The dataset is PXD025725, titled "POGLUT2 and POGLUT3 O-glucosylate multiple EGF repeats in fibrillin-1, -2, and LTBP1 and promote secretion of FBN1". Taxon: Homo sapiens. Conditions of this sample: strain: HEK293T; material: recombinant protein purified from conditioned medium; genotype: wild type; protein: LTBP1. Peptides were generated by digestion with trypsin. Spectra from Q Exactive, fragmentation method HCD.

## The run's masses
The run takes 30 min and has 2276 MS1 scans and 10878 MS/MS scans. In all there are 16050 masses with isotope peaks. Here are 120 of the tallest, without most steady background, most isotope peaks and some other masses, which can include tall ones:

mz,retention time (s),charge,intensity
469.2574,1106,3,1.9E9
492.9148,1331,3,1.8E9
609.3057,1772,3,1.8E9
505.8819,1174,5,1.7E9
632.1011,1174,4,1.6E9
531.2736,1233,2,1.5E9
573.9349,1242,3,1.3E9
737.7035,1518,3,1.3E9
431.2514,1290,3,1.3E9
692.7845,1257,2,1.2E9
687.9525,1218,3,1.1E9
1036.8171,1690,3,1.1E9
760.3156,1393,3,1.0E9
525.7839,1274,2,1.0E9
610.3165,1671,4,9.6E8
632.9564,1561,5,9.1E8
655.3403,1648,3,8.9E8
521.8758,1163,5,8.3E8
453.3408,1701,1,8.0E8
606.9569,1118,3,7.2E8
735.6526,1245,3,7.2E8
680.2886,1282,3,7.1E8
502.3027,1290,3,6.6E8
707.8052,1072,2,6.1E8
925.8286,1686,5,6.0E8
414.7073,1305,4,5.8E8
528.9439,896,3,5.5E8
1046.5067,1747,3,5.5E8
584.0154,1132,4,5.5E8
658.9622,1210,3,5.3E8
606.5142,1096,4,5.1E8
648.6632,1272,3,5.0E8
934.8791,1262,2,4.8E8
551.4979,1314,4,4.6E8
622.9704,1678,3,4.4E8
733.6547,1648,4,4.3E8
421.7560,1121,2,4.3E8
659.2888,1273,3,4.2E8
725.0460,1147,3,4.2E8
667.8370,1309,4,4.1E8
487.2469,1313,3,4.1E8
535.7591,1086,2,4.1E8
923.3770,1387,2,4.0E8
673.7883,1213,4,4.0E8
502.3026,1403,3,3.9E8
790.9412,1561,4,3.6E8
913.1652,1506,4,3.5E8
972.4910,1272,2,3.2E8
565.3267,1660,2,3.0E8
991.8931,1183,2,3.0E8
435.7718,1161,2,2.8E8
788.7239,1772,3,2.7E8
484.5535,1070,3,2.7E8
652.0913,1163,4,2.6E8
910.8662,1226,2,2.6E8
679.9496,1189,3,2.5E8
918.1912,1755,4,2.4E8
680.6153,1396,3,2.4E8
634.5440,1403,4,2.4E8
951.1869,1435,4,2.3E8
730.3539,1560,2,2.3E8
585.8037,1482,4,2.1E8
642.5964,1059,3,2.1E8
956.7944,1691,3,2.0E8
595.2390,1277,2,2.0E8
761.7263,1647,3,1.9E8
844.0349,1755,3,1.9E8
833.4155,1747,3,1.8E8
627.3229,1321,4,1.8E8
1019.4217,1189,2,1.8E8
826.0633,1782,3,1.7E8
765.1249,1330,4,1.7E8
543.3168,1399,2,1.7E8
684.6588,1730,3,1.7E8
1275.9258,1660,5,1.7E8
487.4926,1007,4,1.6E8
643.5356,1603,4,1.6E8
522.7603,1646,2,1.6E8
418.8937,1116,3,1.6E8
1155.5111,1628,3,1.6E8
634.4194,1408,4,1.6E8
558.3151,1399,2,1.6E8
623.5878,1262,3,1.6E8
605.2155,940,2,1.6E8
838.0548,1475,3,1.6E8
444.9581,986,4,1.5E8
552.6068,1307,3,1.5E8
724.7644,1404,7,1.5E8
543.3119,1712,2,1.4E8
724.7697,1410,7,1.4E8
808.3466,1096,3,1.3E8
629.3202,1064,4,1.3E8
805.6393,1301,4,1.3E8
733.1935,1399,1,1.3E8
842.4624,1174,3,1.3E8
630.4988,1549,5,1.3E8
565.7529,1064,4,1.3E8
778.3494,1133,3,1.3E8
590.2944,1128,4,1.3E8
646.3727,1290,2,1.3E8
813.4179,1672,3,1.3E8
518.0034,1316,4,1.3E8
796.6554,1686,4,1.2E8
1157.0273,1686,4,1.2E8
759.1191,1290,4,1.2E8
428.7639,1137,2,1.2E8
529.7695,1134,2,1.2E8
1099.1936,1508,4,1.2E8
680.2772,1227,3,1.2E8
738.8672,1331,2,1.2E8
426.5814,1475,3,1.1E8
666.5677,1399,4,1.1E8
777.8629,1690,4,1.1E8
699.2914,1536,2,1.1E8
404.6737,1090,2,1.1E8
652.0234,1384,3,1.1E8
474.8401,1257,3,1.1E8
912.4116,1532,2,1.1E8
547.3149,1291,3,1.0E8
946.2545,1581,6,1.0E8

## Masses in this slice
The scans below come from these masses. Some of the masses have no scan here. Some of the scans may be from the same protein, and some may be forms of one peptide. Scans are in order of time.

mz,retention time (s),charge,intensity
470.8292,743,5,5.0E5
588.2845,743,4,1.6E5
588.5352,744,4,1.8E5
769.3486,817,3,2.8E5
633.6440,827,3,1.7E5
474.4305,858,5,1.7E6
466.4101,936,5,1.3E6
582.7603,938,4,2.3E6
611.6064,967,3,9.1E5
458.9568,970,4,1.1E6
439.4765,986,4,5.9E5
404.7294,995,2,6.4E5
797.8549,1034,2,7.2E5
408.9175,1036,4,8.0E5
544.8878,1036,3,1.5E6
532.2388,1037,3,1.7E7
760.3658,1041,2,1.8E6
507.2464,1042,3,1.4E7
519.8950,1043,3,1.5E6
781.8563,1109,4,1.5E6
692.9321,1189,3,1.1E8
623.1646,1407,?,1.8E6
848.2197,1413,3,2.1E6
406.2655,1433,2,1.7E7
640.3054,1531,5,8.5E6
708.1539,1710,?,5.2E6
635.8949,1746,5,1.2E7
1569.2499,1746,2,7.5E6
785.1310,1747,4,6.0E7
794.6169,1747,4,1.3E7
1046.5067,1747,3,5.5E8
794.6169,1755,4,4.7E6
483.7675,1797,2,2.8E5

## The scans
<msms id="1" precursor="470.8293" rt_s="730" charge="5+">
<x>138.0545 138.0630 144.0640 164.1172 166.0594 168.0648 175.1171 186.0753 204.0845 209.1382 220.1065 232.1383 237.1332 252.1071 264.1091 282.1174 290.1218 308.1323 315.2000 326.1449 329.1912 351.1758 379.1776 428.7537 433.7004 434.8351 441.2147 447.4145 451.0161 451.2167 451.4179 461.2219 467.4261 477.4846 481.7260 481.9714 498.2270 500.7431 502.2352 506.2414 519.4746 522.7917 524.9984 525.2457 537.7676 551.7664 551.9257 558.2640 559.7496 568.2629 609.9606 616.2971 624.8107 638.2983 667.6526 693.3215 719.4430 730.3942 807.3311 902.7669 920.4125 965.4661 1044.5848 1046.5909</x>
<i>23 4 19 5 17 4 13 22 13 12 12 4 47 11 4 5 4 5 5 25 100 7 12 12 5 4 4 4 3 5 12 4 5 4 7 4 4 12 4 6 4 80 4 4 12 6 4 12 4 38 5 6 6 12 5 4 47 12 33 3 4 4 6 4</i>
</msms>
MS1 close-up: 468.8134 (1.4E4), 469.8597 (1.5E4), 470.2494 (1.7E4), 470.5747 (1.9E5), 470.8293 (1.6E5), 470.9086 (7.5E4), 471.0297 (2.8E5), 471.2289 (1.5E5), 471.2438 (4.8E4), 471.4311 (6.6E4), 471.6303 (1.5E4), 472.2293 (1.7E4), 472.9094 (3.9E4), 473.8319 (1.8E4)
Matches:
1) VHNPGHSHVHLPERN(deam)GHDPGR (prob. 0.90)
From: Zinc transporter ZIP10 (SLC39A10, Q9ULF5)
Explained peaks: 175.1171 -> y1 | 232.1383 -> y2 | 329.1912 -> y3 | 638.2983 -> y6 | 568.2629 -> y10++ | 379.1776 -> y10+++ | 624.8107 -> y11++ | 451.0161 -> y20^5 | 237.1332 -> b2 | 351.1758 -> b3 | 433.7004 -> b8++ | 965.4661 -> b9 | 551.7664 -> b10++ | 559.7496 -> y10-NH3++ | 616.2971 -> y11-NH3++ | 209.1382 -> a2 | 467.4261 -> parent-NH3^5 | 264.1091 -> int(GHS-H2O) | 282.1174 -> int(GHS) | 461.2219 -> int(HSHV) | 498.2270 -> int(PERN(deam)) | 451.2167 -> y20^5 13C | 451.4179 -> y20^5 13C2

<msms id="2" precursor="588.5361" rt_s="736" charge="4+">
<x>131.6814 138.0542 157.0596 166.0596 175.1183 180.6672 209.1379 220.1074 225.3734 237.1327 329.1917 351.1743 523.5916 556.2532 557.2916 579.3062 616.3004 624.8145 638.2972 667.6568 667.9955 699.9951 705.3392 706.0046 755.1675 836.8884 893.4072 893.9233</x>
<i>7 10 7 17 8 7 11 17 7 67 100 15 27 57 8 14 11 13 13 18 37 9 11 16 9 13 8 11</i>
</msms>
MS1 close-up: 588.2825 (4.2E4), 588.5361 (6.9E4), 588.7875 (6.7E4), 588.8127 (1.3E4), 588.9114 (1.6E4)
Matches:
1) VHNPGHSHVHLPERN(deam)GHDPGR selected as M+1 (prob. 0.80)
2) something else (prob. 0.20)
From: Zinc transporter ZIP10 (SLC39A10, Q9ULF5), if the peptide is right
Explained peaks: 175.1183 -> y1 | 329.1917 -> y3 | 638.2972 -> y6 | 624.8145 -> y11++ | 705.3392 -> y19+++ | 237.1327 -> b2 | 351.1743 -> b3 | 616.3004 -> y11-NH3++ | 209.1379 -> a2

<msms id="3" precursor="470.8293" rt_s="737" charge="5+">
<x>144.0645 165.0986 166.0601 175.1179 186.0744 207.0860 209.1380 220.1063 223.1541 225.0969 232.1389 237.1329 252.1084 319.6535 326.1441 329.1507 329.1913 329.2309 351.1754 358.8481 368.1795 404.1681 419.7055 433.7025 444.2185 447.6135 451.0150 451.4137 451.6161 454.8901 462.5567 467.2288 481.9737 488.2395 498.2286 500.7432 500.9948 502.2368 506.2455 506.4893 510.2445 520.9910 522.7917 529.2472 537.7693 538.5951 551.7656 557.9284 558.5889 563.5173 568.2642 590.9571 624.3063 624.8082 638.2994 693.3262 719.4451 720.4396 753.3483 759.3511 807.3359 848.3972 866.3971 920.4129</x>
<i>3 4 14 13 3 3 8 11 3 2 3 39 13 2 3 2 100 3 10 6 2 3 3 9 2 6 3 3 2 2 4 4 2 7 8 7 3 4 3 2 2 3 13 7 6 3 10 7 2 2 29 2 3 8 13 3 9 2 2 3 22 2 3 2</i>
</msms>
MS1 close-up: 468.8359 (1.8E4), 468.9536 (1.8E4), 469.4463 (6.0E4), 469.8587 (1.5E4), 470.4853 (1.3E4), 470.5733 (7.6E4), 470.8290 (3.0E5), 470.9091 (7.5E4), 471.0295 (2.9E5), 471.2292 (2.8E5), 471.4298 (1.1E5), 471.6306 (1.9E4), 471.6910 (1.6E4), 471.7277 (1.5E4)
Same precursor as scan 1 and at about the same time. The peaks in common include scan 1's b10++, y1, y2, y3, y6, y10++, y11++ and y20^5.
Matches:
1) VHNPGHSHVHLPERN(deam)GHDPGR (prob. 0.90)
From: Zinc transporter ZIP10 (SLC39A10, Q9ULF5)
Explained peaks: 175.1179 -> y1 | 232.1389 -> y2 | 329.1913 -> y3 | 165.0986 -> y3++ | 444.2185 -> y4 | 638.2994 -> y6 | 319.6535 -> y6++ | 568.2642 -> y10++ | 624.8082 -> y11++ | 693.3262 -> y12++ | 462.5567 -> y12+++ | 451.0150 -> y20^5 | 237.1329 -> b2 | 351.1754 -> b3 | 866.3971 -> b8 | 433.7025 -> b8++ | 551.7656 -> b10++ | 368.1795 -> b10+++ | 209.1380 -> a2 | 467.2288 -> parent-H2O^5 | 207.0860 -> int(HS-H2O) | 225.0969 -> int(HS) | 252.1084 -> int(HN) | 498.2286 -> int(PERN(deam))

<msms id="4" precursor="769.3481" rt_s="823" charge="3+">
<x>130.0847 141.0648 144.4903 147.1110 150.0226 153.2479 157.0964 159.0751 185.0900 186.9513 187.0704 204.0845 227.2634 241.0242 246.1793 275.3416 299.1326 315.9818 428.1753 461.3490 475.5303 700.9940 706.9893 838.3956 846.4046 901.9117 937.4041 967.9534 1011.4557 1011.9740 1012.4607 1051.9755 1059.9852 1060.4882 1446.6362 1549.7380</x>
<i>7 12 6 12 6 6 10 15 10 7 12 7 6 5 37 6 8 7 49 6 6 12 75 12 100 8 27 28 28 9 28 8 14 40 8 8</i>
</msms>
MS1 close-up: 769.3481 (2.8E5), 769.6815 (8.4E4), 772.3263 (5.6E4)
Matches:
1) GEPSNEPSTETNKTQEQSDVK selected as M+1 (prob. 0.90)
From: Zinc transporter ZIP10 (SLC39A10, Q9ULF5)
Explained peaks: 147.1110 -> y1 | 246.1793 -> y2 | 846.4046 -> y15++ | 967.9534 -> y17++ | 1011.4557 -> y18++ | 1059.9852 -> y19++ | 706.9893 -> y19+++ | 187.0704 -> b2 | 130.0847 -> y1-NH3 | 901.9117 -> y16-H2O++ | 159.0751 -> a2 | 157.0964 -> int(PS-CO) | 185.0900 -> int(PS) | 299.1326 -> int(PSN) | 428.1753 -> int(EPSN) | 1060.4882 -> y19++ 13C

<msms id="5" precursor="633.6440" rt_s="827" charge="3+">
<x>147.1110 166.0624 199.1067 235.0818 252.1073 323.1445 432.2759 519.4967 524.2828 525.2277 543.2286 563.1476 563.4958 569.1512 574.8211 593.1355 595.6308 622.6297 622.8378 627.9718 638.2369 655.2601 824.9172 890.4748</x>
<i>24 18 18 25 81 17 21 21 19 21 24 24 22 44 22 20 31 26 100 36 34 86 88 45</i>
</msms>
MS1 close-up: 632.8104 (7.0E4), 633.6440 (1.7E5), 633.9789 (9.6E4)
Matches:
1) NHKC(cam)DPEKETVEVSVK (prob. 0.90)
From: Zinc transporter ZIP10 (SLC39A10, Q9ULF5)
Explained peaks: 147.1110 -> y1 | 432.2759 -> y4 | 890.4748 -> y8 | 622.8378 -> y11++ | 595.6308 -> y15+++ | 252.1073 -> b2 | 655.2601 -> b5 | 235.0818 -> b2-NH3 | 638.2369 -> b5-NH3 | 627.9718 -> parent-NH3+++

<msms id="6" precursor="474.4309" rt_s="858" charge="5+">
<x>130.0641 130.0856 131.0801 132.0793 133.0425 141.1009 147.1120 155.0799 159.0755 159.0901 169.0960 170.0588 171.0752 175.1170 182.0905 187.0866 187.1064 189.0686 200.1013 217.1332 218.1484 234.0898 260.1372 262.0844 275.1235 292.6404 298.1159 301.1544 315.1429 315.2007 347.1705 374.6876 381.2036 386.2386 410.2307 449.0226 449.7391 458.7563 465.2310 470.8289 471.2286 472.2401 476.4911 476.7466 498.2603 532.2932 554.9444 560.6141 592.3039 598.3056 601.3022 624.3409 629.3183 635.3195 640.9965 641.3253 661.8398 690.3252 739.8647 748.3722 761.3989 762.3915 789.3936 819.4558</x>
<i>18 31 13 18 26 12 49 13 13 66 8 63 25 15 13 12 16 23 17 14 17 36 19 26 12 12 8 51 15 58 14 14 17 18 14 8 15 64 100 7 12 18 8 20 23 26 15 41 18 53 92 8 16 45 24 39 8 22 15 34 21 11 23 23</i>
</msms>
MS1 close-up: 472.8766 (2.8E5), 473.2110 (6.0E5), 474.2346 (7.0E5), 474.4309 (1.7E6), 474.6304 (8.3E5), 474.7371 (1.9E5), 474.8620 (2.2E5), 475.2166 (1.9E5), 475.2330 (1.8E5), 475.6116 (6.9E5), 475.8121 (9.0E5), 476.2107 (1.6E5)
Matches:
1) C(cam)TWQLGRPASESPHHHTAPAK (prob. 0.99)
From: Cystathionine beta-synthase (CBS, P35520)
Explained peaks: 147.1120 -> y1 | 218.1484 -> y2 | 315.2007 -> y3 | 386.2386 -> y4 | 624.3409 -> y6 | 761.3989 -> y7 | 381.2036 -> y7++ | 449.7391 -> y8++ | 498.2603 -> y9++ | 560.6141 -> y16+++ | 598.3056 -> y17+++ | 640.9965 -> y18+++ | 262.0844 -> b2 | 130.0856 -> y1-NH3 | 133.0425 -> a1 | 234.0898 -> a2 | 470.8289 -> parent-H2O^5 | 159.0901 -> immonium W | 641.3253 -> y18+++ 13C

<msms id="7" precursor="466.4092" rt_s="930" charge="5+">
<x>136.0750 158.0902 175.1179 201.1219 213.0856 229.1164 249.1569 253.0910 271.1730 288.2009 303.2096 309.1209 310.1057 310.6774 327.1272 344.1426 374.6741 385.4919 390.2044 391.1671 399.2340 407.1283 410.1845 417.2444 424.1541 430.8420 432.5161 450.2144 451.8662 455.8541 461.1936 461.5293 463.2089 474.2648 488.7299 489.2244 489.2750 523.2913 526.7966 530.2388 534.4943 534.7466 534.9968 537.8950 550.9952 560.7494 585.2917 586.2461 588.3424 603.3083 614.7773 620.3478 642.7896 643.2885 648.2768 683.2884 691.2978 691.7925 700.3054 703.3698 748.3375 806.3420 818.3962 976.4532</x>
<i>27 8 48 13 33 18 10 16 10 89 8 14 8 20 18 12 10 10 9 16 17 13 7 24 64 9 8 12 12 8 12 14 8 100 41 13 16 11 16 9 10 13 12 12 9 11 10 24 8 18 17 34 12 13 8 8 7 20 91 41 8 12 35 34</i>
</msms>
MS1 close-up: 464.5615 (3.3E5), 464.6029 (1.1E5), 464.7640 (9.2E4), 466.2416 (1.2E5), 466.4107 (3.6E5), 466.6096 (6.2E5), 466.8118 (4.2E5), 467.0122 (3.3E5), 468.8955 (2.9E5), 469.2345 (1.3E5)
Matches:
1) NGHDPGRGHQDLDPDNEGELR (prob. 0.99)
From: Zinc transporter ZIP10 (SLC39A10, Q9ULF5)
Explained peaks: 175.1179 -> y1 | 288.2009 -> y2 | 417.2444 -> y3 | 474.2648 -> y4 | 603.3083 -> y5 | 424.1541 -> b4 | 586.2461 -> b11++ | 391.1671 -> b11+++ | 642.7896 -> b12++ | 700.3054 -> b13++ | 806.3420 -> b15++ | 537.8950 -> b15+++ | 158.0902 -> y1-NH3 | 271.1730 -> y2-NH3 | 399.2340 -> y3-H2O | 585.2917 -> y5-H2O | 407.1283 -> b4-NH3 | 691.2978 -> b13-H2O++ | 691.7925 -> b13-NH3++ | 213.0856 -> int(DP) | 253.0910 -> int(HD) | 327.1272 -> int(PDN) | 643.2885 -> b12++ 13C
Likely also present: IDDVVNTR (2+, m/z 466.24): 229.1164 -> b2 | 344.1426 -> b3 | 390.2044 -> y3 | 489.2750 -> y4 | 588.3424 -> y5 | 703.3698 -> y6 | 818.3962 -> y7

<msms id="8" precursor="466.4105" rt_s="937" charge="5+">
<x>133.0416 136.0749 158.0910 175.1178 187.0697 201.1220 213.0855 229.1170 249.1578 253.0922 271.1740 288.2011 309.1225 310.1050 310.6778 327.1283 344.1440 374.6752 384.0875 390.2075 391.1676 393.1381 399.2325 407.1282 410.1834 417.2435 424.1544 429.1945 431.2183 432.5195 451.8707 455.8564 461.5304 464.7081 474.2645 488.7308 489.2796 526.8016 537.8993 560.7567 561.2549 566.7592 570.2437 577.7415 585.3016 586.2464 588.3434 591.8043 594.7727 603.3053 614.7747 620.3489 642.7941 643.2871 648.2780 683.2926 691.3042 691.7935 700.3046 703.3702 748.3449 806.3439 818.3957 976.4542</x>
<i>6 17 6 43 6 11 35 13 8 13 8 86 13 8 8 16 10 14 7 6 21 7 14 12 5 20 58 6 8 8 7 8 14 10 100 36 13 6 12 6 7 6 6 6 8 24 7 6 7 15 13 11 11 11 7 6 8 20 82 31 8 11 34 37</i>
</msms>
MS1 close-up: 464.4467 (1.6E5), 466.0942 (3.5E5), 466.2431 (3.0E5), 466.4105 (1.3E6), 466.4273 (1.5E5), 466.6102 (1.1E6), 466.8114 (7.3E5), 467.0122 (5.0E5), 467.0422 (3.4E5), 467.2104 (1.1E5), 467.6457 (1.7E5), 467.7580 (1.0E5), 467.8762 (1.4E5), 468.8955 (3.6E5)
The same precursor as scan 7 and at about the same time. Recurring here: that scan's b13++, b15++, b15+++, y1, y2, y3, y4 and y5.
Matches:
1) NGHDPGRGHQDLDPDNEGELR (prob. 0.99)
From: Zinc transporter ZIP10 (SLC39A10, Q9ULF5)
Explained peaks: 175.1178 -> y1 | 288.2011 -> y2 | 417.2435 -> y3 | 474.2645 -> y4 | 603.3053 -> y5 | 424.1544 -> b4 | 464.7081 -> b9++ | 586.2464 -> b11++ | 391.1676 -> b11+++ | 642.7941 -> b12++ | 700.3046 -> b13++ | 806.3439 -> b15++ | 537.8993 -> b15+++ | 158.0910 -> y1-NH3 | 271.1740 -> y2-NH3 | 399.2325 -> y3-H2O | 585.3016 -> y5-H2O | 407.1282 -> b4-NH3 | 577.7415 -> b11-NH3++ | 691.3042 -> b13-H2O++ | 691.7935 -> b13-NH3++ | 187.0697 -> int(EG) | 213.0855 -> int(DP) | 253.0922 -> int(HD) | 327.1283 -> int(PDN) | 429.1945 -> int(EGEL)
Likely also present: IDDVVNTR (2+, m/z 466.24): 229.1170 -> b2 | 344.1440 -> b3 | 390.2075 -> y3 | 588.3434 -> y5 | 703.3702 -> y6 | 818.3957 -> y7

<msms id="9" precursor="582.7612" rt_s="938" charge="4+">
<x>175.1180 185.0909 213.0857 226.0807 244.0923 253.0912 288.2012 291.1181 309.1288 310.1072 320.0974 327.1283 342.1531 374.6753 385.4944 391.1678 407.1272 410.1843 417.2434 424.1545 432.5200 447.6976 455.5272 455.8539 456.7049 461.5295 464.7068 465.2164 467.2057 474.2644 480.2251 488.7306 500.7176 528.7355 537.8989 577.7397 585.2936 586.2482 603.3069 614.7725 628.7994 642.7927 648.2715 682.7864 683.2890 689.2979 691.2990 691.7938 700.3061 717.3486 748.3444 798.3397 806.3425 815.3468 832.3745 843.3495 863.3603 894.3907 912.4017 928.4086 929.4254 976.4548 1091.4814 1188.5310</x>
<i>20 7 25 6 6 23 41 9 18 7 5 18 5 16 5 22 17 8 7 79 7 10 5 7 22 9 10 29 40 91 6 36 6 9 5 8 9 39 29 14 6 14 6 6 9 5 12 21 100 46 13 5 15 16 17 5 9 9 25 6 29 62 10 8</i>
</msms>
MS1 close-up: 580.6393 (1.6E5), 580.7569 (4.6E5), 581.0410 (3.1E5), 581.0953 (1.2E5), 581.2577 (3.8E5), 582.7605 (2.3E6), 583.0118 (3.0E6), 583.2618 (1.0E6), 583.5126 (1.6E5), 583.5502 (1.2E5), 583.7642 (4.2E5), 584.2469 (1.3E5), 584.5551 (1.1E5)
The same neutral mass as scan 8, in a different charge state and at about the same time. The peaks in common include that scan's b13++, b15++, b15+++, y1, y2, y3, y4 and y5.
Matches:
1) NGHDPGRGHQDLDPDNEGELR (prob. 0.99)
From: Zinc transporter ZIP10 (SLC39A10, Q9ULF5)
Explained peaks: 175.1180 -> y1 | 288.2012 -> y2 | 417.2434 -> y3 | 474.2644 -> y4 | 603.3069 -> y5 | 717.3486 -> y6 | 832.3745 -> y7 | 929.4254 -> y8 | 465.2164 -> y8++ | 309.1288 -> b3 | 424.1545 -> b4 | 928.4086 -> b9 | 464.7068 -> b9++ | 528.7355 -> b10++ | 586.2482 -> b11++ | 391.1678 -> b11+++ | 642.7927 -> b12++ | 700.3061 -> b13++ | 467.2057 -> b13+++ | 806.3425 -> b15++ | 537.8989 -> b15+++ | 863.3603 -> b16++ | 585.2936 -> y5-H2O | 815.3468 -> y7-NH3 | 912.4017 -> y8-NH3 | 456.7049 -> y8-NH3++ | 291.1181 -> b3-H2O | 407.1272 -> b4-NH3 | 577.7397 -> b11-NH3++ | 691.2990 -> b13-H2O++ | 691.7938 -> b13-NH3++ | 185.0909 -> int(DP-CO) | 213.0857 -> int(DP) | 244.0923 -> int(QD) | 253.0912 -> int(HD) | 327.1283 -> int(PDN)

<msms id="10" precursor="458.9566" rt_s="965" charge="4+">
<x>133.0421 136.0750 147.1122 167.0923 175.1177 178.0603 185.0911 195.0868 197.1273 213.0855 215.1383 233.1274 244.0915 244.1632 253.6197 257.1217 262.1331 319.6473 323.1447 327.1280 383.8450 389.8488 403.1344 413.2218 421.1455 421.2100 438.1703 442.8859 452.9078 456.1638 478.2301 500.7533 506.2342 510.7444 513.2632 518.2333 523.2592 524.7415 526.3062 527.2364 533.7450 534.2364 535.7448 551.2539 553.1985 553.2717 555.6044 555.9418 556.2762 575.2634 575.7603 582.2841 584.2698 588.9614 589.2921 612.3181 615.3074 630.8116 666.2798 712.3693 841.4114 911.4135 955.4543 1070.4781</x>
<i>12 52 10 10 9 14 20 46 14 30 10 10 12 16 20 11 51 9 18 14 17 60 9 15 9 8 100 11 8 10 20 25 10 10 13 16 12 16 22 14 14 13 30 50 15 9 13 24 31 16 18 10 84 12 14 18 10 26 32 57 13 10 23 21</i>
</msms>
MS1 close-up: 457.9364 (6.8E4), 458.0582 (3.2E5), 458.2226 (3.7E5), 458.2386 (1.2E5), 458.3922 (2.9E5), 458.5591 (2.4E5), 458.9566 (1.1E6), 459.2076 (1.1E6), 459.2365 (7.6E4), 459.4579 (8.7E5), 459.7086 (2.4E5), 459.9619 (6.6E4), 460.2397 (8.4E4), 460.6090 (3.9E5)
Matches:
1) GHQDLDPDNEGELRHT (prob. 0.99)
From: Zinc transporter ZIP10 (SLC39A10, Q9ULF5)
Explained peaks: 257.1217 -> y2 | 413.2218 -> y3 | 526.3062 -> y4 | 712.3693 -> y6 | 841.4114 -> y7 | 421.2100 -> y7++ | 955.4543 -> y8 | 478.2301 -> y8++ | 1070.4781 -> y9 | 535.7448 -> y9++ | 584.2698 -> y10++ | 389.8488 -> y10+++ | 195.0868 -> b2 | 323.1447 -> b3 | 438.1703 -> b4 | 551.2539 -> b5 | 666.2798 -> b6 | 575.2634 -> y10-H2O++ | 575.7603 -> y10-NH3++ | 421.1455 -> b4-NH3 | 167.0923 -> a2 | 523.2592 -> a5 | 185.0911 -> int(DP-CO) | 213.0855 -> int(DP) | 244.0915 -> int(QD) | 327.1280 -> int(PDN)

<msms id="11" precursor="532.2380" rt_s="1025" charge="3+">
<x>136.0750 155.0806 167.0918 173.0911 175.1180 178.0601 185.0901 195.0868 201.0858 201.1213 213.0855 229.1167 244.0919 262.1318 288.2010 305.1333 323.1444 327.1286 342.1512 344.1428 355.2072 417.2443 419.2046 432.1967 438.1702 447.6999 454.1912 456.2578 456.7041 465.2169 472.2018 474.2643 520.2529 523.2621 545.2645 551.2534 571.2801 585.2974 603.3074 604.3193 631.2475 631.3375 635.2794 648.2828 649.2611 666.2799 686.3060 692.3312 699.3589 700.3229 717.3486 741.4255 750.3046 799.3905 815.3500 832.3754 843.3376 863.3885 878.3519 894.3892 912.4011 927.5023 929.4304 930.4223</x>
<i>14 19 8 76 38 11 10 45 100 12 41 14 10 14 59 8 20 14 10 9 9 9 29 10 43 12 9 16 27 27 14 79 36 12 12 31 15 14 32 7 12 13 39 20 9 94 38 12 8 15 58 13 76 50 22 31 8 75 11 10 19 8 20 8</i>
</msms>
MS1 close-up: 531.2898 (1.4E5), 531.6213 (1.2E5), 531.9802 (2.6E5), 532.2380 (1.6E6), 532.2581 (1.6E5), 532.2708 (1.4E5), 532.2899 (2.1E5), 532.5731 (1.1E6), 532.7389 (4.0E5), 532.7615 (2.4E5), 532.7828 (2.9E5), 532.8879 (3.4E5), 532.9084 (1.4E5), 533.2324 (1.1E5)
Compared with scan 10, the neutral mass is about 238.11 Da lighter. Recurring here: scan 10's b2, b3, b4, b5 and b6. Moved by the same mass: scan 10's y3 to 175.1180 (y1 here), y4 to 288.2010 (y2 here), y6 to 474.2643 (y4 here), y7 to 603.3074 (y5 here), y8 to 717.3486 (y6 here).
Matches:
1) GHQDLDPDNEGELR (prob. 0.99)
From: Zinc transporter ZIP10 (SLC39A10, Q9ULF5)
Explained peaks: 175.1180 -> y1 | 288.2010 -> y2 | 417.2443 -> y3 | 474.2643 -> y4 | 603.3074 -> y5 | 717.3486 -> y6 | 832.3754 -> y7 | 929.4304 -> y8 | 465.2169 -> y8++ | 195.0868 -> b2 | 323.1444 -> b3 | 438.1702 -> b4 | 551.2534 -> b5 | 666.2799 -> b6 | 878.3519 -> b8 | 456.2578 -> y4-H2O | 585.2974 -> y5-H2O | 700.3229 -> y6-NH3 | 815.3500 -> y7-NH3 | 912.4011 -> y8-NH3 | 456.7041 -> y8-NH3++ | 305.1333 -> b3-H2O | 167.0918 -> a2 | 523.2621 -> a5 | 185.0901 -> int(DP-CO) | 201.1213 -> int(DL-CO) | 213.0855 -> int(DP) | 229.1167 -> int(DL) | 244.0919 -> int(QD) | 327.1286 -> int(PDN) | 344.1428 -> int(DLD) | 472.2018 -> int(QDLD)
Likely also present: AELDDTPM(ox)R (2+, m/z 532.24): 201.0858 -> b2 | 419.2046 -> y3 | 520.2529 -> y4 | 635.2794 -> y5 | 750.3046 -> y6 | 863.3885 -> y7

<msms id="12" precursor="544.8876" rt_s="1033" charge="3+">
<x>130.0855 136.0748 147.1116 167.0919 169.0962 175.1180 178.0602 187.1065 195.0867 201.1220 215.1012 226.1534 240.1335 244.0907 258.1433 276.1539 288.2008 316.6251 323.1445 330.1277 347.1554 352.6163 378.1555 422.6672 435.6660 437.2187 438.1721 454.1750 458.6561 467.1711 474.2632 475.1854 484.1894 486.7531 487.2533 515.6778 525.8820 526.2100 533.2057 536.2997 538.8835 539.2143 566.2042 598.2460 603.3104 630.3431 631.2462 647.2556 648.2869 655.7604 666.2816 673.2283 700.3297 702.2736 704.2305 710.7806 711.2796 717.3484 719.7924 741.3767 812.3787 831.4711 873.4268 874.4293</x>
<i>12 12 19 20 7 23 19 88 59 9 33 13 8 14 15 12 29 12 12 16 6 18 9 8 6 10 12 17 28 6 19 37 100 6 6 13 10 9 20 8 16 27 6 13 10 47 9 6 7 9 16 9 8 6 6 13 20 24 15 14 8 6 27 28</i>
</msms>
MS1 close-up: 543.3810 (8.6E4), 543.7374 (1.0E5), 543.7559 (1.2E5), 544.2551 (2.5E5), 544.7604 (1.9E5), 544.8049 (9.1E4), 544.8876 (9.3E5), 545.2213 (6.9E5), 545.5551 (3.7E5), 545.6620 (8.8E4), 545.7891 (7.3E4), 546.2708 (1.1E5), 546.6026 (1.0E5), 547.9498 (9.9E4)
Compared with scan 11, this peptide measures about 37.95 Da heavier. Recurring here: scan 11's b2, b3, b4, y1, y2, y4, y5 and y6. Shifted by that mass: that scan's b6 to 704.2305.
Matches:
1) GHQDLDPDNEGELR + a calcium ion in place of two protons (+37.947 Da) (site open) (prob. 0.90)
From: Zinc transporter ZIP10 (SLC39A10, Q9ULF5)
Explained peaks: 175.1180 -> y1 | 288.2008 -> y2 | 474.2632 -> y4 | 603.3104 -> y5 | 717.3484 -> y6 | 598.2460 -> y10++ | 655.7604 -> y11++ | 719.7924 -> y12++ | 525.8820 -> y13+++ | 195.0867 -> b2 | 323.1445 -> b3 | 438.1721 -> b4 | 704.2305 -> b6 | 352.6163 -> b6++ | 458.6561 -> b8++ | 515.6778 -> b9++ | 673.2283 -> b12++ | 700.3297 -> y6-NH3 | 647.2556 -> y11-NH3++ | 710.7806 -> y12-H2O++ | 711.2796 -> y12-NH3++ | 167.0919 -> a2 | 538.8835 -> parent-H2O+++ | 539.2143 -> parent-NH3+++

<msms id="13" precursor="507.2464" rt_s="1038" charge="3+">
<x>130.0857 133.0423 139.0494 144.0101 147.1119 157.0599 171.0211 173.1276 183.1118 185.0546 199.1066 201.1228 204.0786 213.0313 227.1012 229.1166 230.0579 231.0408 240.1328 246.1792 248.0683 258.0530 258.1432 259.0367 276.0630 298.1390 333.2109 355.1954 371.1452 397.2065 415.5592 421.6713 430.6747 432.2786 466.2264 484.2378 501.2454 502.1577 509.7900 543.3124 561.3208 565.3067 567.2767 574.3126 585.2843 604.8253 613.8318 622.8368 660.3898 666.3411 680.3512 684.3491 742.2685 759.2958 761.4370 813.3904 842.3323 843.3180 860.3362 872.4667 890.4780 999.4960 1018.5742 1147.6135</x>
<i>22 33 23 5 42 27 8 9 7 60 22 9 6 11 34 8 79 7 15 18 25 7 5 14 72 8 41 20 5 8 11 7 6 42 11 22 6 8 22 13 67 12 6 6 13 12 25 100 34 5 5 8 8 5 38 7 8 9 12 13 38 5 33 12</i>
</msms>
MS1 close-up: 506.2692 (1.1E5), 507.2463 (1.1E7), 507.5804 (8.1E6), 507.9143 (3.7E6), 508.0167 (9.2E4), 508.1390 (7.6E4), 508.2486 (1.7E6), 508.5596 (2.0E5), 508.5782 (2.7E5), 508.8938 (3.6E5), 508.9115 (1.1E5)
Compared with scan 5, the neutral mass is about 379.19 Da lighter. Recurring here: that scan's y1, y4, y8 and y11++. Shifted by that mass: scan 5's b5 to 276.0630 (b2 here).
Matches:
1) C(cam)DPEKETVEVSVK (prob. 0.99)
From: Zinc transporter ZIP10 (SLC39A10, Q9ULF5)
Explained peaks: 147.1119 -> y1 | 246.1792 -> y2 | 333.2109 -> y3 | 432.2786 -> y4 | 561.3208 -> y5 | 660.3898 -> y6 | 761.4370 -> y7 | 890.4780 -> y8 | 1018.5742 -> y9 | 509.7900 -> y9++ | 1147.6135 -> y10 | 574.3126 -> y10++ | 622.8368 -> y11++ | 415.5592 -> y11+++ | 680.3512 -> y12++ | 276.0630 -> b2 | 502.1577 -> b4 | 759.2958 -> b6 | 860.3362 -> b7 | 430.6747 -> b7++ | 130.0857 -> y1-NH3 | 543.3124 -> y5-H2O | 872.4667 -> y8-H2O | 565.3067 -> y10-H2O++ | 613.8318 -> y11-H2O++ | 258.0530 -> b2-H2O | 742.2685 -> b6-NH3 | 371.1452 -> b6-H2O++ | 842.3323 -> b7-H2O | 843.3180 -> b7-NH3 | 421.6713 -> b7-H2O++ | 133.0423 -> a1 | 248.0683 -> a2 | 501.2454 -> parent-H2O+++ | 173.1276 -> int(TV-CO) | 183.1118 -> int(TV-H2O) | 199.1066 -> int(PE-CO) | 201.1228 -> int(TV) | 227.1012 -> int(PE) | 229.1166 -> int(VE) | 240.1328 -> int(EK-H2O) | 258.1432 -> int(EK) | 355.1954 -> int(PEK) | 484.2378 -> int(PEKE) | 585.2843 -> int(PEKET) | 684.3491 -> int(PEKETV)

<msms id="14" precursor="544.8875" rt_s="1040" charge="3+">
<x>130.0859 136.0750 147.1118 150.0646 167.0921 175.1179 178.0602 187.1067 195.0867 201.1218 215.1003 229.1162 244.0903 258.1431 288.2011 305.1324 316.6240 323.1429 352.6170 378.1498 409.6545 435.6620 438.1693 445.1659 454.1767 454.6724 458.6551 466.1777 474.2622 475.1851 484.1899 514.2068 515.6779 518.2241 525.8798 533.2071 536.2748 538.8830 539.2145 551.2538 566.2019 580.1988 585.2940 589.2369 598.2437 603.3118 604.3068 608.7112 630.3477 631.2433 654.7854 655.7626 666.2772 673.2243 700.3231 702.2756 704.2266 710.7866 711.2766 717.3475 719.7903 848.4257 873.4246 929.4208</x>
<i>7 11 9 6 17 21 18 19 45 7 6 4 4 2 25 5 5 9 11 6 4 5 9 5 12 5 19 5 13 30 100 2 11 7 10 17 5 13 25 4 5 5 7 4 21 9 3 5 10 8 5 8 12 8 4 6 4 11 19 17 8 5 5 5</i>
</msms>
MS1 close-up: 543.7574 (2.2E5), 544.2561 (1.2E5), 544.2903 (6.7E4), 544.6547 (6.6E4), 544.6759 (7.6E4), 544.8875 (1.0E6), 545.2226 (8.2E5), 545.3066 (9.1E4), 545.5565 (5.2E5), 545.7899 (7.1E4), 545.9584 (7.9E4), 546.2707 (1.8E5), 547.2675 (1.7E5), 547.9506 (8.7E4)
Same precursor as scan 12 and at about the same time. Recurring here: scan 12's y2, y4, y5, y6, y10++, y11++, y12++ and y13+++.
Matches:
1) GHQDLDPDNEGELR plus a calcium ion in place of two protons (+37.947 Da), site not determined (prob. 0.90)
From: Zinc transporter ZIP10 (SLC39A10, Q9ULF5)
Explained peaks: 175.1179 -> y1 | 288.2011 -> y2 | 474.2622 -> y4 | 603.3118 -> y5 | 717.3475 -> y6 | 929.4208 -> y8 | 598.2437 -> y10++ | 655.7626 -> y11++ | 719.7903 -> y12++ | 525.8798 -> y13+++ | 195.0867 -> b2 | 323.1429 -> b3 | 438.1693 -> b4 | 551.2538 -> b5 | 704.2266 -> b6 | 352.6170 -> b6++ | 458.6551 -> b8++ | 515.6779 -> b9++ | 580.1988 -> b10++ | 608.7112 -> b11++ | 673.2243 -> b12++ | 585.2940 -> y5-H2O | 700.3231 -> y6-NH3 | 589.2369 -> y10-H2O++ | 710.7866 -> y12-H2O++ | 711.2766 -> y12-NH3++ | 305.1324 -> b3-H2O | 167.0921 -> a2 | 538.8830 -> parent-H2O+++ | 539.2145 -> parent-NH3+++ | 201.1218 -> int(DL-CO) | 229.1162 -> int(DL) | 244.0903 -> int(QD)

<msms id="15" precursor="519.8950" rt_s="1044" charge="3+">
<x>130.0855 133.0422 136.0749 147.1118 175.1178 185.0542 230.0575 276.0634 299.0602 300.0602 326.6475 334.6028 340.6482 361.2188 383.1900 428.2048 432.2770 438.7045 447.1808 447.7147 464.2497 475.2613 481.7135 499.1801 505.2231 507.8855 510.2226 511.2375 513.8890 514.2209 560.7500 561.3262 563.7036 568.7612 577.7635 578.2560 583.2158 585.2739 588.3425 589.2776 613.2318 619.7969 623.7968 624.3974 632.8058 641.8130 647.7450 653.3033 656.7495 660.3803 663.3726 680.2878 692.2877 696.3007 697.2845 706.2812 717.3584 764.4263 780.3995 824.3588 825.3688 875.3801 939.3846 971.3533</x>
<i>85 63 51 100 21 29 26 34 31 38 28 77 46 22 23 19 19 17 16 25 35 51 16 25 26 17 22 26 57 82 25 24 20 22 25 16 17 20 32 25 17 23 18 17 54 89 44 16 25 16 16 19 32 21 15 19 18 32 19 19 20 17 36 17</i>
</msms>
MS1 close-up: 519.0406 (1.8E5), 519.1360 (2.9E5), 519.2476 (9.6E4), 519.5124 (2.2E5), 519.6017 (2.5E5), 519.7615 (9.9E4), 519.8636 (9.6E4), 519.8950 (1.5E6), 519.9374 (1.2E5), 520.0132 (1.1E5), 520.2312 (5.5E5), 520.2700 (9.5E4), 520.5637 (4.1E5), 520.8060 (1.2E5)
Compared with scan 13, the neutral mass is about 37.95 Da heavier. The peaks in common include scan 13's b2, y1, y4, y5 and y6. Moved by the same mass, divided by the ion's charge: that scan's y11++ to 641.8130.
Matches:
1) C(cam)DPEKETVEVSVK with a calcium ion in place of two protons (+37.947 Da); the site is not settled (prob. 0.90)
From: Zinc transporter ZIP10 (SLC39A10, Q9ULF5)
Explained peaks: 147.1118 -> y1 | 432.2770 -> y4 | 561.3262 -> y5 | 660.3803 -> y6 | 641.8130 -> y11++ | 276.0634 -> b2 | 334.6028 -> b5++ | 499.1801 -> b8++ | 563.7036 -> b9++ | 613.2318 -> b10++ | 656.7495 -> b11++ | 706.2812 -> b12++ | 130.0855 -> y1-NH3 | 632.8058 -> y11-H2O++ | 647.7450 -> b11-H2O++ | 697.2845 -> b12-H2O++ | 133.0422 -> a1 | 513.8890 -> parent-H2O+++ | 514.2209 -> parent-NH3+++

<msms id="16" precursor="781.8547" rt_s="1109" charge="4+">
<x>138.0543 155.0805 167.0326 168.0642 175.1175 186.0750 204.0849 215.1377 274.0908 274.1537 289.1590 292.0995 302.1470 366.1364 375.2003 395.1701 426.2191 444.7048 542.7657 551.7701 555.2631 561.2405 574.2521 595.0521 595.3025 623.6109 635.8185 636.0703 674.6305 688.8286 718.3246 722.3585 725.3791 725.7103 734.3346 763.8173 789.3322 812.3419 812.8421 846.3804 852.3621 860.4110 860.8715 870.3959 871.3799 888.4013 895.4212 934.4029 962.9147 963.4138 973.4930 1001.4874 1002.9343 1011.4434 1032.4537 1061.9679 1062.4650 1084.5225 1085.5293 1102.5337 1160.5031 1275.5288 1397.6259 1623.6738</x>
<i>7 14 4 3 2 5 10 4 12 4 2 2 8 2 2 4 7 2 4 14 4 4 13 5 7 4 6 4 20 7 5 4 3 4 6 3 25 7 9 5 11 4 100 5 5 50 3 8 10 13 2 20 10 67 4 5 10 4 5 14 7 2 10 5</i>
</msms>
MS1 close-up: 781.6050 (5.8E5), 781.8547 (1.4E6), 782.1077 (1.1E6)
Matches:
1) KSNENSEVITPGFPPNHDQGEQYEHNR selected as M+1 (prob. 0.99)
From: Zinc transporter ZIP10 (SLC39A10, Q9ULF5)
Explained peaks: 175.1175 -> y1 | 289.1590 -> y2 | 426.2191 -> y3 | 555.2631 -> y4 | 718.3246 -> y5 | 846.3804 -> y6 | 1032.4537 -> y8 | 1160.5031 -> y9 | 1275.5288 -> y10 | 763.8173 -> y12++ | 1623.6738 -> y13 | 812.3419 -> y13++ | 860.8715 -> y14++ | 574.2521 -> y14+++ | 934.4029 -> y15++ | 962.9147 -> y16++ | 1011.4434 -> y17++ | 674.6305 -> y17+++ | 1061.9679 -> y18++ | 1397.6259 -> y24++ | 789.3322 -> b7 | 395.1701 -> b7++ | 888.4013 -> b8 | 444.7048 -> b8++ | 1001.4874 -> b9 | 1102.5337 -> b10 | 551.7701 -> b10++ | 852.3621 -> y14-NH3++ | 1002.9343 -> y17-NH3++ | 870.3959 -> b8-H2O | 871.3799 -> b8-NH3 | 1084.5225 -> b10-H2O | 542.7657 -> b10-H2O++ | 860.4110 -> a8 | 973.4930 -> a9 | 155.0805 -> int(PG) | 215.1377 -> int(IT) | 302.1470 -> int(PGF) | 561.2405 -> int(PPNHD) | 812.8421 -> y13++ 13C | 963.4138 -> y16++ 13C | 1062.4650 -> y18++ 13C | 1085.5293 -> b10-H2O 13C

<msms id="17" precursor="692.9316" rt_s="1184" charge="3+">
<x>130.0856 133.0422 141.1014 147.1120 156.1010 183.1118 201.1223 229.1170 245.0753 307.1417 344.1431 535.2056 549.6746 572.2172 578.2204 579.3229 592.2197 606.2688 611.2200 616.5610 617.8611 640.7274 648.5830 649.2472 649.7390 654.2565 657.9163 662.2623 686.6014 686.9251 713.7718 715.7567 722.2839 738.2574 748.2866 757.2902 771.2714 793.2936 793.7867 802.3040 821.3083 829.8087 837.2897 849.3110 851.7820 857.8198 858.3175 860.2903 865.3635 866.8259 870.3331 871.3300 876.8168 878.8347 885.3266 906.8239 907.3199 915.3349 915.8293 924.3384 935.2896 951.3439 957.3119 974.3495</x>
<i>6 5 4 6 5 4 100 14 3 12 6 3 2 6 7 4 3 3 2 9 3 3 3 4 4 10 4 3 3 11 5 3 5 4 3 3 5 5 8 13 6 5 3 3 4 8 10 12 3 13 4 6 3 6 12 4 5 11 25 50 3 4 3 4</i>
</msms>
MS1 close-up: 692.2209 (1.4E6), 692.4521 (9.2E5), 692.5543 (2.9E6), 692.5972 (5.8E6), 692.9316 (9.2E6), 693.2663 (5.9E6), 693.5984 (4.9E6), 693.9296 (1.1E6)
Matches: no peptide assigned

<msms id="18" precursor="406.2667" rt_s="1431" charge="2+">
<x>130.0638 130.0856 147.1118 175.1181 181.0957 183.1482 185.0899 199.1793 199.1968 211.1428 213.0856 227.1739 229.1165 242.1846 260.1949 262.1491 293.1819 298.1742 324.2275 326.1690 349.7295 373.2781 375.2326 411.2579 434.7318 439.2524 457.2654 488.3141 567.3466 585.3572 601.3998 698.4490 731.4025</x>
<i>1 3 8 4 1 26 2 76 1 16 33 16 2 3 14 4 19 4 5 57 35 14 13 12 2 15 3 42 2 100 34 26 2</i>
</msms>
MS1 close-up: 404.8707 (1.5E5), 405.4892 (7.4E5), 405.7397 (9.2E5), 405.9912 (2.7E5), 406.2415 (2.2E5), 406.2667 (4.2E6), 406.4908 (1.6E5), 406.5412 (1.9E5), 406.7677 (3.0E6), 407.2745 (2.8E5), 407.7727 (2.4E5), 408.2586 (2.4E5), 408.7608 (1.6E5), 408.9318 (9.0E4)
Matches:
1) ILPDILK (prob. 0.99)
From: Cystathionine beta-synthase (CBS, P35520)
Explained peaks: 147.1118 -> y1 | 260.1949 -> y2 | 373.2781 -> y3 | 585.3572 -> y5 | 293.1819 -> y5++ | 227.1739 -> b2 | 324.2275 -> b3 | 439.2524 -> b4 | 130.0856 -> y1-NH3 | 242.1846 -> y2-H2O | 567.3466 -> y5-H2O | 199.1793 -> a2 | 411.2579 -> a4 | 183.1482 -> int(LP-CO) | 185.0899 -> int(PD-CO) | 211.1428 -> int(LP) | 213.0856 -> int(PD) | 229.1165 -> int(DI) | 326.1690 -> int(LPD)

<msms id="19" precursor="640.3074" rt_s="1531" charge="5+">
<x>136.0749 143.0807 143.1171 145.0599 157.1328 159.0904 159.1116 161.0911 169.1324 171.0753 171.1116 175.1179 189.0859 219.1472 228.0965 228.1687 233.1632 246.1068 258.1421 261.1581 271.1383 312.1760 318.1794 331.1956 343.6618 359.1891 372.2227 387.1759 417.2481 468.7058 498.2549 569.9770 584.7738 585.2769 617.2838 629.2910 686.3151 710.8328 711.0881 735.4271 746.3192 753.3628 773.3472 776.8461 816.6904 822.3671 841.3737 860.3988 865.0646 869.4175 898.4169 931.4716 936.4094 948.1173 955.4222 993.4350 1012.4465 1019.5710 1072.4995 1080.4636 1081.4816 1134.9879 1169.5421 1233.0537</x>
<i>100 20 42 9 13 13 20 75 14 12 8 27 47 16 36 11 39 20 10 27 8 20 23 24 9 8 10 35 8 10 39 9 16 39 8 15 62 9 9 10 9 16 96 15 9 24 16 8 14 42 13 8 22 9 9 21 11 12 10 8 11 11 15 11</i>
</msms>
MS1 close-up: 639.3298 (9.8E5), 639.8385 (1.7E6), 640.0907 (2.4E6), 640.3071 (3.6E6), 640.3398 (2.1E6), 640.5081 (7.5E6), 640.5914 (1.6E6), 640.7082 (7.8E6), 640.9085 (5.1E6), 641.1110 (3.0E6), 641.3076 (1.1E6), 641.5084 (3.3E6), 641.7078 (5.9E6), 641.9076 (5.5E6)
Matches:
1) TSGIFVKPVNMDNLEKETNSGYSGMWHR (prob. 0.99)
From: Exostosin-like 2 (EXTL2, Q9UBQ6)
Explained peaks: 175.1179 -> y1 | 312.1760 -> y2 | 498.2549 -> y3 | 629.2910 -> y4 | 686.3151 -> y5 | 343.6618 -> y5++ | 773.3472 -> y6 | 387.1759 -> y6++ | 936.4094 -> y7 | 468.7058 -> y7++ | 993.4350 -> y8 | 1080.4636 -> y9 | 776.8461 -> y13++ | 841.3737 -> y14++ | 1012.4465 -> y17++ | 1134.9879 -> y19++ | 1233.0537 -> y21++ | 822.3671 -> y21+++ | 865.0646 -> y22+++ | 189.0859 -> b2 | 246.1068 -> b3 | 359.1891 -> b4 | 171.0753 -> b2-H2O | 228.0965 -> b3-H2O | 161.0911 -> a2 | 331.1956 -> a4 | 143.1171 -> int(GI-CO) | 145.0599 -> int(SG) | 171.1116 -> int(GI) | 228.1687 -> int(VK) | 233.1632 -> int(IF-CO) | 258.1421 -> int(EK) | 261.1581 -> int(IF) | 318.1794 -> int(GIF) | 417.2481 -> int(GIFV) | 136.0749 -> immonium Y | 159.0904 -> immonium W

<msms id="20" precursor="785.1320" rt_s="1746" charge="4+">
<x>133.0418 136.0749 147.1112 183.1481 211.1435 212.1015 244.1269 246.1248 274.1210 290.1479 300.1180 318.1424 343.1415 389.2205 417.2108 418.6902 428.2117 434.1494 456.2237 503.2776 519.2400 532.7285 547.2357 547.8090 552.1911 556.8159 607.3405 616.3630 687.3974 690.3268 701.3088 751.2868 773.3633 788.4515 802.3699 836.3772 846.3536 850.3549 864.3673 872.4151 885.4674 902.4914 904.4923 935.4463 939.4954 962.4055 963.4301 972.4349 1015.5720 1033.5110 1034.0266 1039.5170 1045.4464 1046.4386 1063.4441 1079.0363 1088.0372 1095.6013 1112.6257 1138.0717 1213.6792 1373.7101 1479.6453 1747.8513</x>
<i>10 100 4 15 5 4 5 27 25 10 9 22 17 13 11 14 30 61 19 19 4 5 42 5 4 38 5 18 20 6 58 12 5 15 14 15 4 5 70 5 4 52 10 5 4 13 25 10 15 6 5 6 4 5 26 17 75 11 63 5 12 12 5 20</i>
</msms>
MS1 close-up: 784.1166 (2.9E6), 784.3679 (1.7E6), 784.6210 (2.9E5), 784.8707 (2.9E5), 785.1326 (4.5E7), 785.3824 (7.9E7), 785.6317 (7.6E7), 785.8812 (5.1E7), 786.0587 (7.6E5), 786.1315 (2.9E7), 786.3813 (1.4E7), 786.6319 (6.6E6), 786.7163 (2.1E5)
Matches:
1) C(cam)LC(cam)LPGYVPSDKPNYC(cam)TPLNTALNLEK (prob. 0.99)
From: Latent-transforming growth factor beta-binding protein 1 (LTBP1, Q14766)
Explained peaks: 147.1112 -> y1 | 503.2776 -> y4 | 616.3630 -> y5 | 687.3974 -> y6 | 788.4515 -> y7 | 902.4914 -> y8 | 1015.5720 -> y9 | 1112.6257 -> y10 | 556.8159 -> y10++ | 1213.6792 -> y11 | 607.3405 -> y11++ | 1373.7101 -> y12 | 1747.8513 -> y15 | 1039.5170 -> y18++ | 1088.0372 -> y19++ | 274.1210 -> b2 | 434.1494 -> b3 | 547.2357 -> b4 | 701.3088 -> b6 | 864.3673 -> b7 | 963.4301 -> b8 | 885.4674 -> y8-NH3 | 1095.6013 -> y10-NH3 | 547.8090 -> y10-H2O++ | 1079.0363 -> y19-H2O++ | 846.3536 -> b7-H2O | 133.0418 -> a1 | 246.1248 -> a2 | 519.2400 -> a4 | 836.3772 -> a7 | 935.4463 -> a8 | 183.1481 -> int(LP-CO) | 211.1435 -> int(LP) | 212.1015 -> int(PN) | 244.1269 -> int(DK) | 300.1180 -> int(PSD) | 318.1424 -> int(PGY) | 417.2108 -> int(PGYV) | 428.2117 -> int(PSDK) | 136.0749 -> immonium Y

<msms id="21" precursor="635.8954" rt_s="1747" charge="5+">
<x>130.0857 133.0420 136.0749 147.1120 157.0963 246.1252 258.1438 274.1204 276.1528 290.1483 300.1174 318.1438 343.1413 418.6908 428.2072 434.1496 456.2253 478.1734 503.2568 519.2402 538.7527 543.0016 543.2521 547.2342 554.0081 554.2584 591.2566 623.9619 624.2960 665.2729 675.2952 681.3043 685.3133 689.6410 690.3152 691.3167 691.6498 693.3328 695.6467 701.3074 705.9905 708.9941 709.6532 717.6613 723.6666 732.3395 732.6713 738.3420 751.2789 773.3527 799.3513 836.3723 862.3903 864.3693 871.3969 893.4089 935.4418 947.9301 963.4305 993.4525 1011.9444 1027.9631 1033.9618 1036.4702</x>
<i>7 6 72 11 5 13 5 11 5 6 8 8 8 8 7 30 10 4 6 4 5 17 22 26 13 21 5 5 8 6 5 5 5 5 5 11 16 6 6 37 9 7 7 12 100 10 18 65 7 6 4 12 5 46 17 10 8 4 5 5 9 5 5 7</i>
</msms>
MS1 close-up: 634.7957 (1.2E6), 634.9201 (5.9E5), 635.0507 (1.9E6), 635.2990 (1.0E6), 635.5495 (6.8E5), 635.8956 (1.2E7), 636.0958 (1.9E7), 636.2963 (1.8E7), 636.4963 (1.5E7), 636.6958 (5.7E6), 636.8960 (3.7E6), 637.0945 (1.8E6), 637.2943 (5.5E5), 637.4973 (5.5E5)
Matches:
1) C(cam)LC(cam)LPGYVPSDKPNYC(cam)TPLNTALNLEK with a potassium ion in place of a proton (+37.956 Da); the site is not settled (prob. 0.40)
2) something else (prob. 0.60)
From: Latent-transforming growth factor beta-binding protein 1 (LTBP1, Q14766), if the peptide is right
Explained peaks: 147.1120 -> y1 | 276.1528 -> y2 | 705.9905 -> y18+++ | 738.3420 -> y19+++ | 274.1204 -> b2 | 434.1496 -> b3 | 547.2342 -> b4 | 701.3074 -> b6 | 864.3693 -> b7 | 963.4305 -> b8 | 130.0857 -> y1-NH3 | 258.1438 -> y2-H2O | 133.0420 -> a1 | 246.1252 -> a2 | 519.2402 -> a4 | 836.3723 -> a7 | 935.4418 -> a8 | 318.1438 -> int(PGY) | 503.2568 -> int(KPNY) | 136.0749 -> immonium Y

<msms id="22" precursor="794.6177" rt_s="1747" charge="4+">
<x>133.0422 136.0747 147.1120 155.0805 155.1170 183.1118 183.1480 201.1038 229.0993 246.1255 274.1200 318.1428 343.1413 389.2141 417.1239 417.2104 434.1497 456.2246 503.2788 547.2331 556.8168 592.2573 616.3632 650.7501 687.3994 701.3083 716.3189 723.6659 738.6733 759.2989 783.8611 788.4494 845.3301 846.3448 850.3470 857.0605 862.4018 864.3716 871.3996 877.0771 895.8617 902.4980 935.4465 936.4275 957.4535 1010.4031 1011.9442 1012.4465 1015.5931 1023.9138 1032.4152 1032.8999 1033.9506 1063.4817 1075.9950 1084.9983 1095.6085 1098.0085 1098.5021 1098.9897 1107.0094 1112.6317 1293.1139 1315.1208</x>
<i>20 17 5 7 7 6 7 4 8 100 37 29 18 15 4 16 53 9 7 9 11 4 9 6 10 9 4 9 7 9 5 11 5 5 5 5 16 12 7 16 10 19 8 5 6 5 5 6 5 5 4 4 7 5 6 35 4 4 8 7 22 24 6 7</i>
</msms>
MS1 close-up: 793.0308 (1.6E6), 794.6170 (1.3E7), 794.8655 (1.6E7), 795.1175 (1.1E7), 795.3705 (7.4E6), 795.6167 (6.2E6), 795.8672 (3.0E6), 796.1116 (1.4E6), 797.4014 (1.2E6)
Relative to scan 20, this peptide measures about 37.94 Da heavier. Recurring here: scan 20's y1, y4, y5, y6, y7, y8, y10 and y10++. Moved by the same mass, divided by the ion's charge: that scan's y19++ to 1107.0094.
Matches:
1) C(cam)LC(cam)LPGYVPSDKPNYC(cam)TPLNTALNLEK + a potassium ion in place of a proton (+37.956 Da) (site open) (prob. 0.90)
From: Latent-transforming growth factor beta-binding protein 1 (LTBP1, Q14766)
Explained peaks: 147.1120 -> y1 | 503.2788 -> y4 | 616.3632 -> y5 | 687.3994 -> y6 | 788.4494 -> y7 | 902.4980 -> y8 | 1112.6317 -> y10 | 556.8168 -> y10++ | 1107.0094 -> y19++ | 1315.1208 -> y23++ | 877.0771 -> y23+++ | 274.1200 -> b2 | 434.1497 -> b3 | 547.2331 -> b4 | 701.3083 -> b6 | 864.3716 -> b7 | 1032.4152 -> b17++ | 1095.6085 -> y10-NH3 | 1098.0085 -> y19-H2O++ | 1098.5021 -> y19-NH3++ | 1023.9138 -> b17-NH3++ | 133.0422 -> a1 | 246.1255 -> a2 | 155.0805 -> int(PG) | 318.1428 -> int(PGY) | 417.2104 -> int(PGYV) | 136.0747 -> immonium Y

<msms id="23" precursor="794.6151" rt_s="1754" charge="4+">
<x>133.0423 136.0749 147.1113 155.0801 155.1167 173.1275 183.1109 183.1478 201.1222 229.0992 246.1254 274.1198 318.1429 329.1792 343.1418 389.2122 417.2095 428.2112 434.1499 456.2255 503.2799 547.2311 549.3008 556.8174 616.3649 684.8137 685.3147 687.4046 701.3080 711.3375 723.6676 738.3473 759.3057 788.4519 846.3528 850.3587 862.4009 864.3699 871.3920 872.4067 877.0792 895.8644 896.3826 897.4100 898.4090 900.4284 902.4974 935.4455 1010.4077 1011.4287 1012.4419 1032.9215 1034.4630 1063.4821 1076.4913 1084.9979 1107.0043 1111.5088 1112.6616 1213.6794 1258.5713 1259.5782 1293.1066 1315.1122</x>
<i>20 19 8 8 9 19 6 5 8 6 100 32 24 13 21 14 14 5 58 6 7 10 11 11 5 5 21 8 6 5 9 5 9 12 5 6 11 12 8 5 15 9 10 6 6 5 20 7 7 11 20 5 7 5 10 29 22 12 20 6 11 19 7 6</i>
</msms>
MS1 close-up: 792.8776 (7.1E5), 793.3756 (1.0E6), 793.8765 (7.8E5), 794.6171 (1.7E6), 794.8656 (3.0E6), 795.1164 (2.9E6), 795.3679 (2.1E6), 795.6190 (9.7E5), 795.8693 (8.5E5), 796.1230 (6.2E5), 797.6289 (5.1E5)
Relative to scan 20, the neutral mass is about 37.93 Da heavier. Recurring here: scan 20's y1, y4, y5, y6, y7, y8, y10++ and y11. Moved by the same mass, divided by the ion's charge: that scan's y19++ to 1107.0043.
Matches:
1) C(cam)LC(cam)LPGYVPSDKPNYC(cam)TPLNTALNLEK and a calcium ion in place of two protons (+37.947 Da), position not fixed by the fragments (prob. 0.90)
From: Latent-transforming growth factor beta-binding protein 1 (LTBP1, Q14766)
Explained peaks: 147.1113 -> y1 | 503.2799 -> y4 | 616.3649 -> y5 | 687.4046 -> y6 | 788.4519 -> y7 | 902.4974 -> y8 | 556.8174 -> y10++ | 1213.6794 -> y11 | 1107.0043 -> y19++ | 738.3473 -> y19+++ | 1315.1122 -> y23++ | 877.0792 -> y23+++ | 274.1198 -> b2 | 434.1499 -> b3 | 547.2311 -> b4 | 701.3080 -> b6 | 864.3699 -> b7 | 846.3528 -> b7-H2O | 133.0423 -> a1 | 246.1254 -> a2 | 155.0801 -> int(PG) | 318.1429 -> int(PGY) | 329.1792 -> int(LNT) | 417.2095 -> int(PGYV) | 136.0749 -> immonium Y

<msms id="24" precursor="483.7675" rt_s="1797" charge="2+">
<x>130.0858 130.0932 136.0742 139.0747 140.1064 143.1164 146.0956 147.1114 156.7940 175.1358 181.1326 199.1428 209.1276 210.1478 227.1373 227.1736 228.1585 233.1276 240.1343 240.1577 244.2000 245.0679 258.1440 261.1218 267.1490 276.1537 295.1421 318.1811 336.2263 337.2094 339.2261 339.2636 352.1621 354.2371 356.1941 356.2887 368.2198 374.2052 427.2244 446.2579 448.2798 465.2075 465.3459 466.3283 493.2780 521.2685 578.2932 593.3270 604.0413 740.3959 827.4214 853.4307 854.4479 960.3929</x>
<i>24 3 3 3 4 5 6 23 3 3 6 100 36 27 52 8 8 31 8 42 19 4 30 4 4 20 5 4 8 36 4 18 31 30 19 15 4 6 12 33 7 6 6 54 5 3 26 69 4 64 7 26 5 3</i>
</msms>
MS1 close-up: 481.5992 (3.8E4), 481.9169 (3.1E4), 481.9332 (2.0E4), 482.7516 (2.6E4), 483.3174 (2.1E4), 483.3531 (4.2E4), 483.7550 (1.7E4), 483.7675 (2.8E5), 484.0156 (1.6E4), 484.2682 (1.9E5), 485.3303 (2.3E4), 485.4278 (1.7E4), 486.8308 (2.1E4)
Matches:
1) (+26)-LSFFGLEK (prob. 0.90)
From: Zinc transporter ZIP10 (SLC39A10, Q9ULF5)
Explained peaks: 147.1114 -> y1 | 276.1537 -> y2 | 446.2579 -> y4 | 593.3270 -> y5 | 740.3959 -> y6 | 827.4214 -> y7 | 140.1064 -> b1 | 227.1373 -> b2 | 374.2052 -> b3 | 521.2685 -> b4 | 578.2932 -> b5 | 130.0858 -> y1-NH3 | 258.1440 -> y2-H2O | 209.1276 -> b2-H2O | 356.1941 -> b3-H2O | 199.1428 -> a2 | 493.2780 -> a4 | 267.1490 -> int(FF-CO) | 295.1421 -> int(FF) | 318.1811 -> int(FGL) | 352.1621 -> int(FFG)

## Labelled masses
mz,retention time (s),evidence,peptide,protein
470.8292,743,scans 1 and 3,VHNPGHSHVHLPERN(deam)GHDPGR,SLC39A10
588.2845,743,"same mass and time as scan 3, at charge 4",VHNPGHSHVHLPERN(deam)GHDPGR,SLC39A10
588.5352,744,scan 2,VHNPGHSHVHLPERN(deam)GHDPGR selected as M+1 (uncertain),"SLC39A10, if the peptide is right"
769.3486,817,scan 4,GEPSNEPSTETNKTQEQSDVK selected as M+1,SLC39A10
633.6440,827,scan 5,NHKC(cam)DPEKETVEVSVK,SLC39A10
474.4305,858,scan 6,C(cam)TWQLGRPASESPHHHTAPAK,CBS
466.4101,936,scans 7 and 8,NGHDPGRGHQDLDPDNEGELR,SLC39A10
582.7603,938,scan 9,NGHDPGRGHQDLDPDNEGELR,SLC39A10
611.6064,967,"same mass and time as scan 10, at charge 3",GHQDLDPDNEGELRHT,SLC39A10
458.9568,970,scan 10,GHQDLDPDNEGELRHT,SLC39A10
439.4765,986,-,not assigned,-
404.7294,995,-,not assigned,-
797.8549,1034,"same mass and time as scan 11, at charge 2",GHQDLDPDNEGELR,SLC39A10
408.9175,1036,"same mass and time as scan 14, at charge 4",GHQDLDPDNEGELR with a calcium ion in place of two protons (+37.947 Da); the site is not settled,SLC39A10
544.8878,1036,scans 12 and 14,"GHQDLDPDNEGELR, carrying a calcium ion in place of two protons (+37.947 Da) at an undetermined site",SLC39A10
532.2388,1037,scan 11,GHQDLDPDNEGELR,SLC39A10
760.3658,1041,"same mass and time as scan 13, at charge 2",C(cam)DPEKETVEVSVK,SLC39A10
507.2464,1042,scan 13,C(cam)DPEKETVEVSVK,SLC39A10
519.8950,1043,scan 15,C(cam)DPEKETVEVSVK with a calcium ion in place of two protons (+37.947 Da) (unlocalised),SLC39A10
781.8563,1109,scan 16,KSNENSEVITPGFPPNHDQGEQYEHNR selected as M+1,SLC39A10
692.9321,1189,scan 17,not assigned,-
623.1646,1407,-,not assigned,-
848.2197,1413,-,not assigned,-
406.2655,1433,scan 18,ILPDILK,CBS
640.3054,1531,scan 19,TSGIFVKPVNMDNLEKETNSGYSGMWHR,EXTL2
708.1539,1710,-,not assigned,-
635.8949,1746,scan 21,"C(cam)LC(cam)LPGYVPSDKPNYC(cam)TPLNTALNLEK plus a potassium ion in place of a proton (+37.956 Da), site not determined (only a guess)","LTBP1, if the peptide is right"
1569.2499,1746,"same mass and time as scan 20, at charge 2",C(cam)LC(cam)LPGYVPSDKPNYC(cam)TPLNTALNLEK,LTBP1
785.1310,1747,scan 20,C(cam)LC(cam)LPGYVPSDKPNYC(cam)TPLNTALNLEK,LTBP1
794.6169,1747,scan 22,"C(cam)LC(cam)LPGYVPSDKPNYC(cam)TPLNTALNLEK plus a potassium ion in place of a proton (+37.956 Da), site not determined",LTBP1
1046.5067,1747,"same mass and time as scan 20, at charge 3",C(cam)LC(cam)LPGYVPSDKPNYC(cam)TPLNTALNLEK,LTBP1
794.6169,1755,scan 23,C(cam)LC(cam)LPGYVPSDKPNYC(cam)TPLNTALNLEK + a calcium ion in place of two protons (+37.947 Da) (site open),LTBP1
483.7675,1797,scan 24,(+26)-LSFFGLEK,SLC39A10

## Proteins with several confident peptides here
- Scans 1, 3, 4, 5, 7, 8, 9, 10, 11, 12, 13, 14, 15, 16 and 24: 9 peptides of Zinc transporter ZIP10 (SLC39A10, Q9ULF5). These scans cover residues 77-84, 150-165, 207-227, 239-265 and 272-308 of its 831 residues. Scan 2 may belong here too.
- Scans 6 and 18: 2 peptides of Cystathionine beta-synthase (CBS, P35520). These scans cover residues 52-72 and 76-82 of its 551 residues.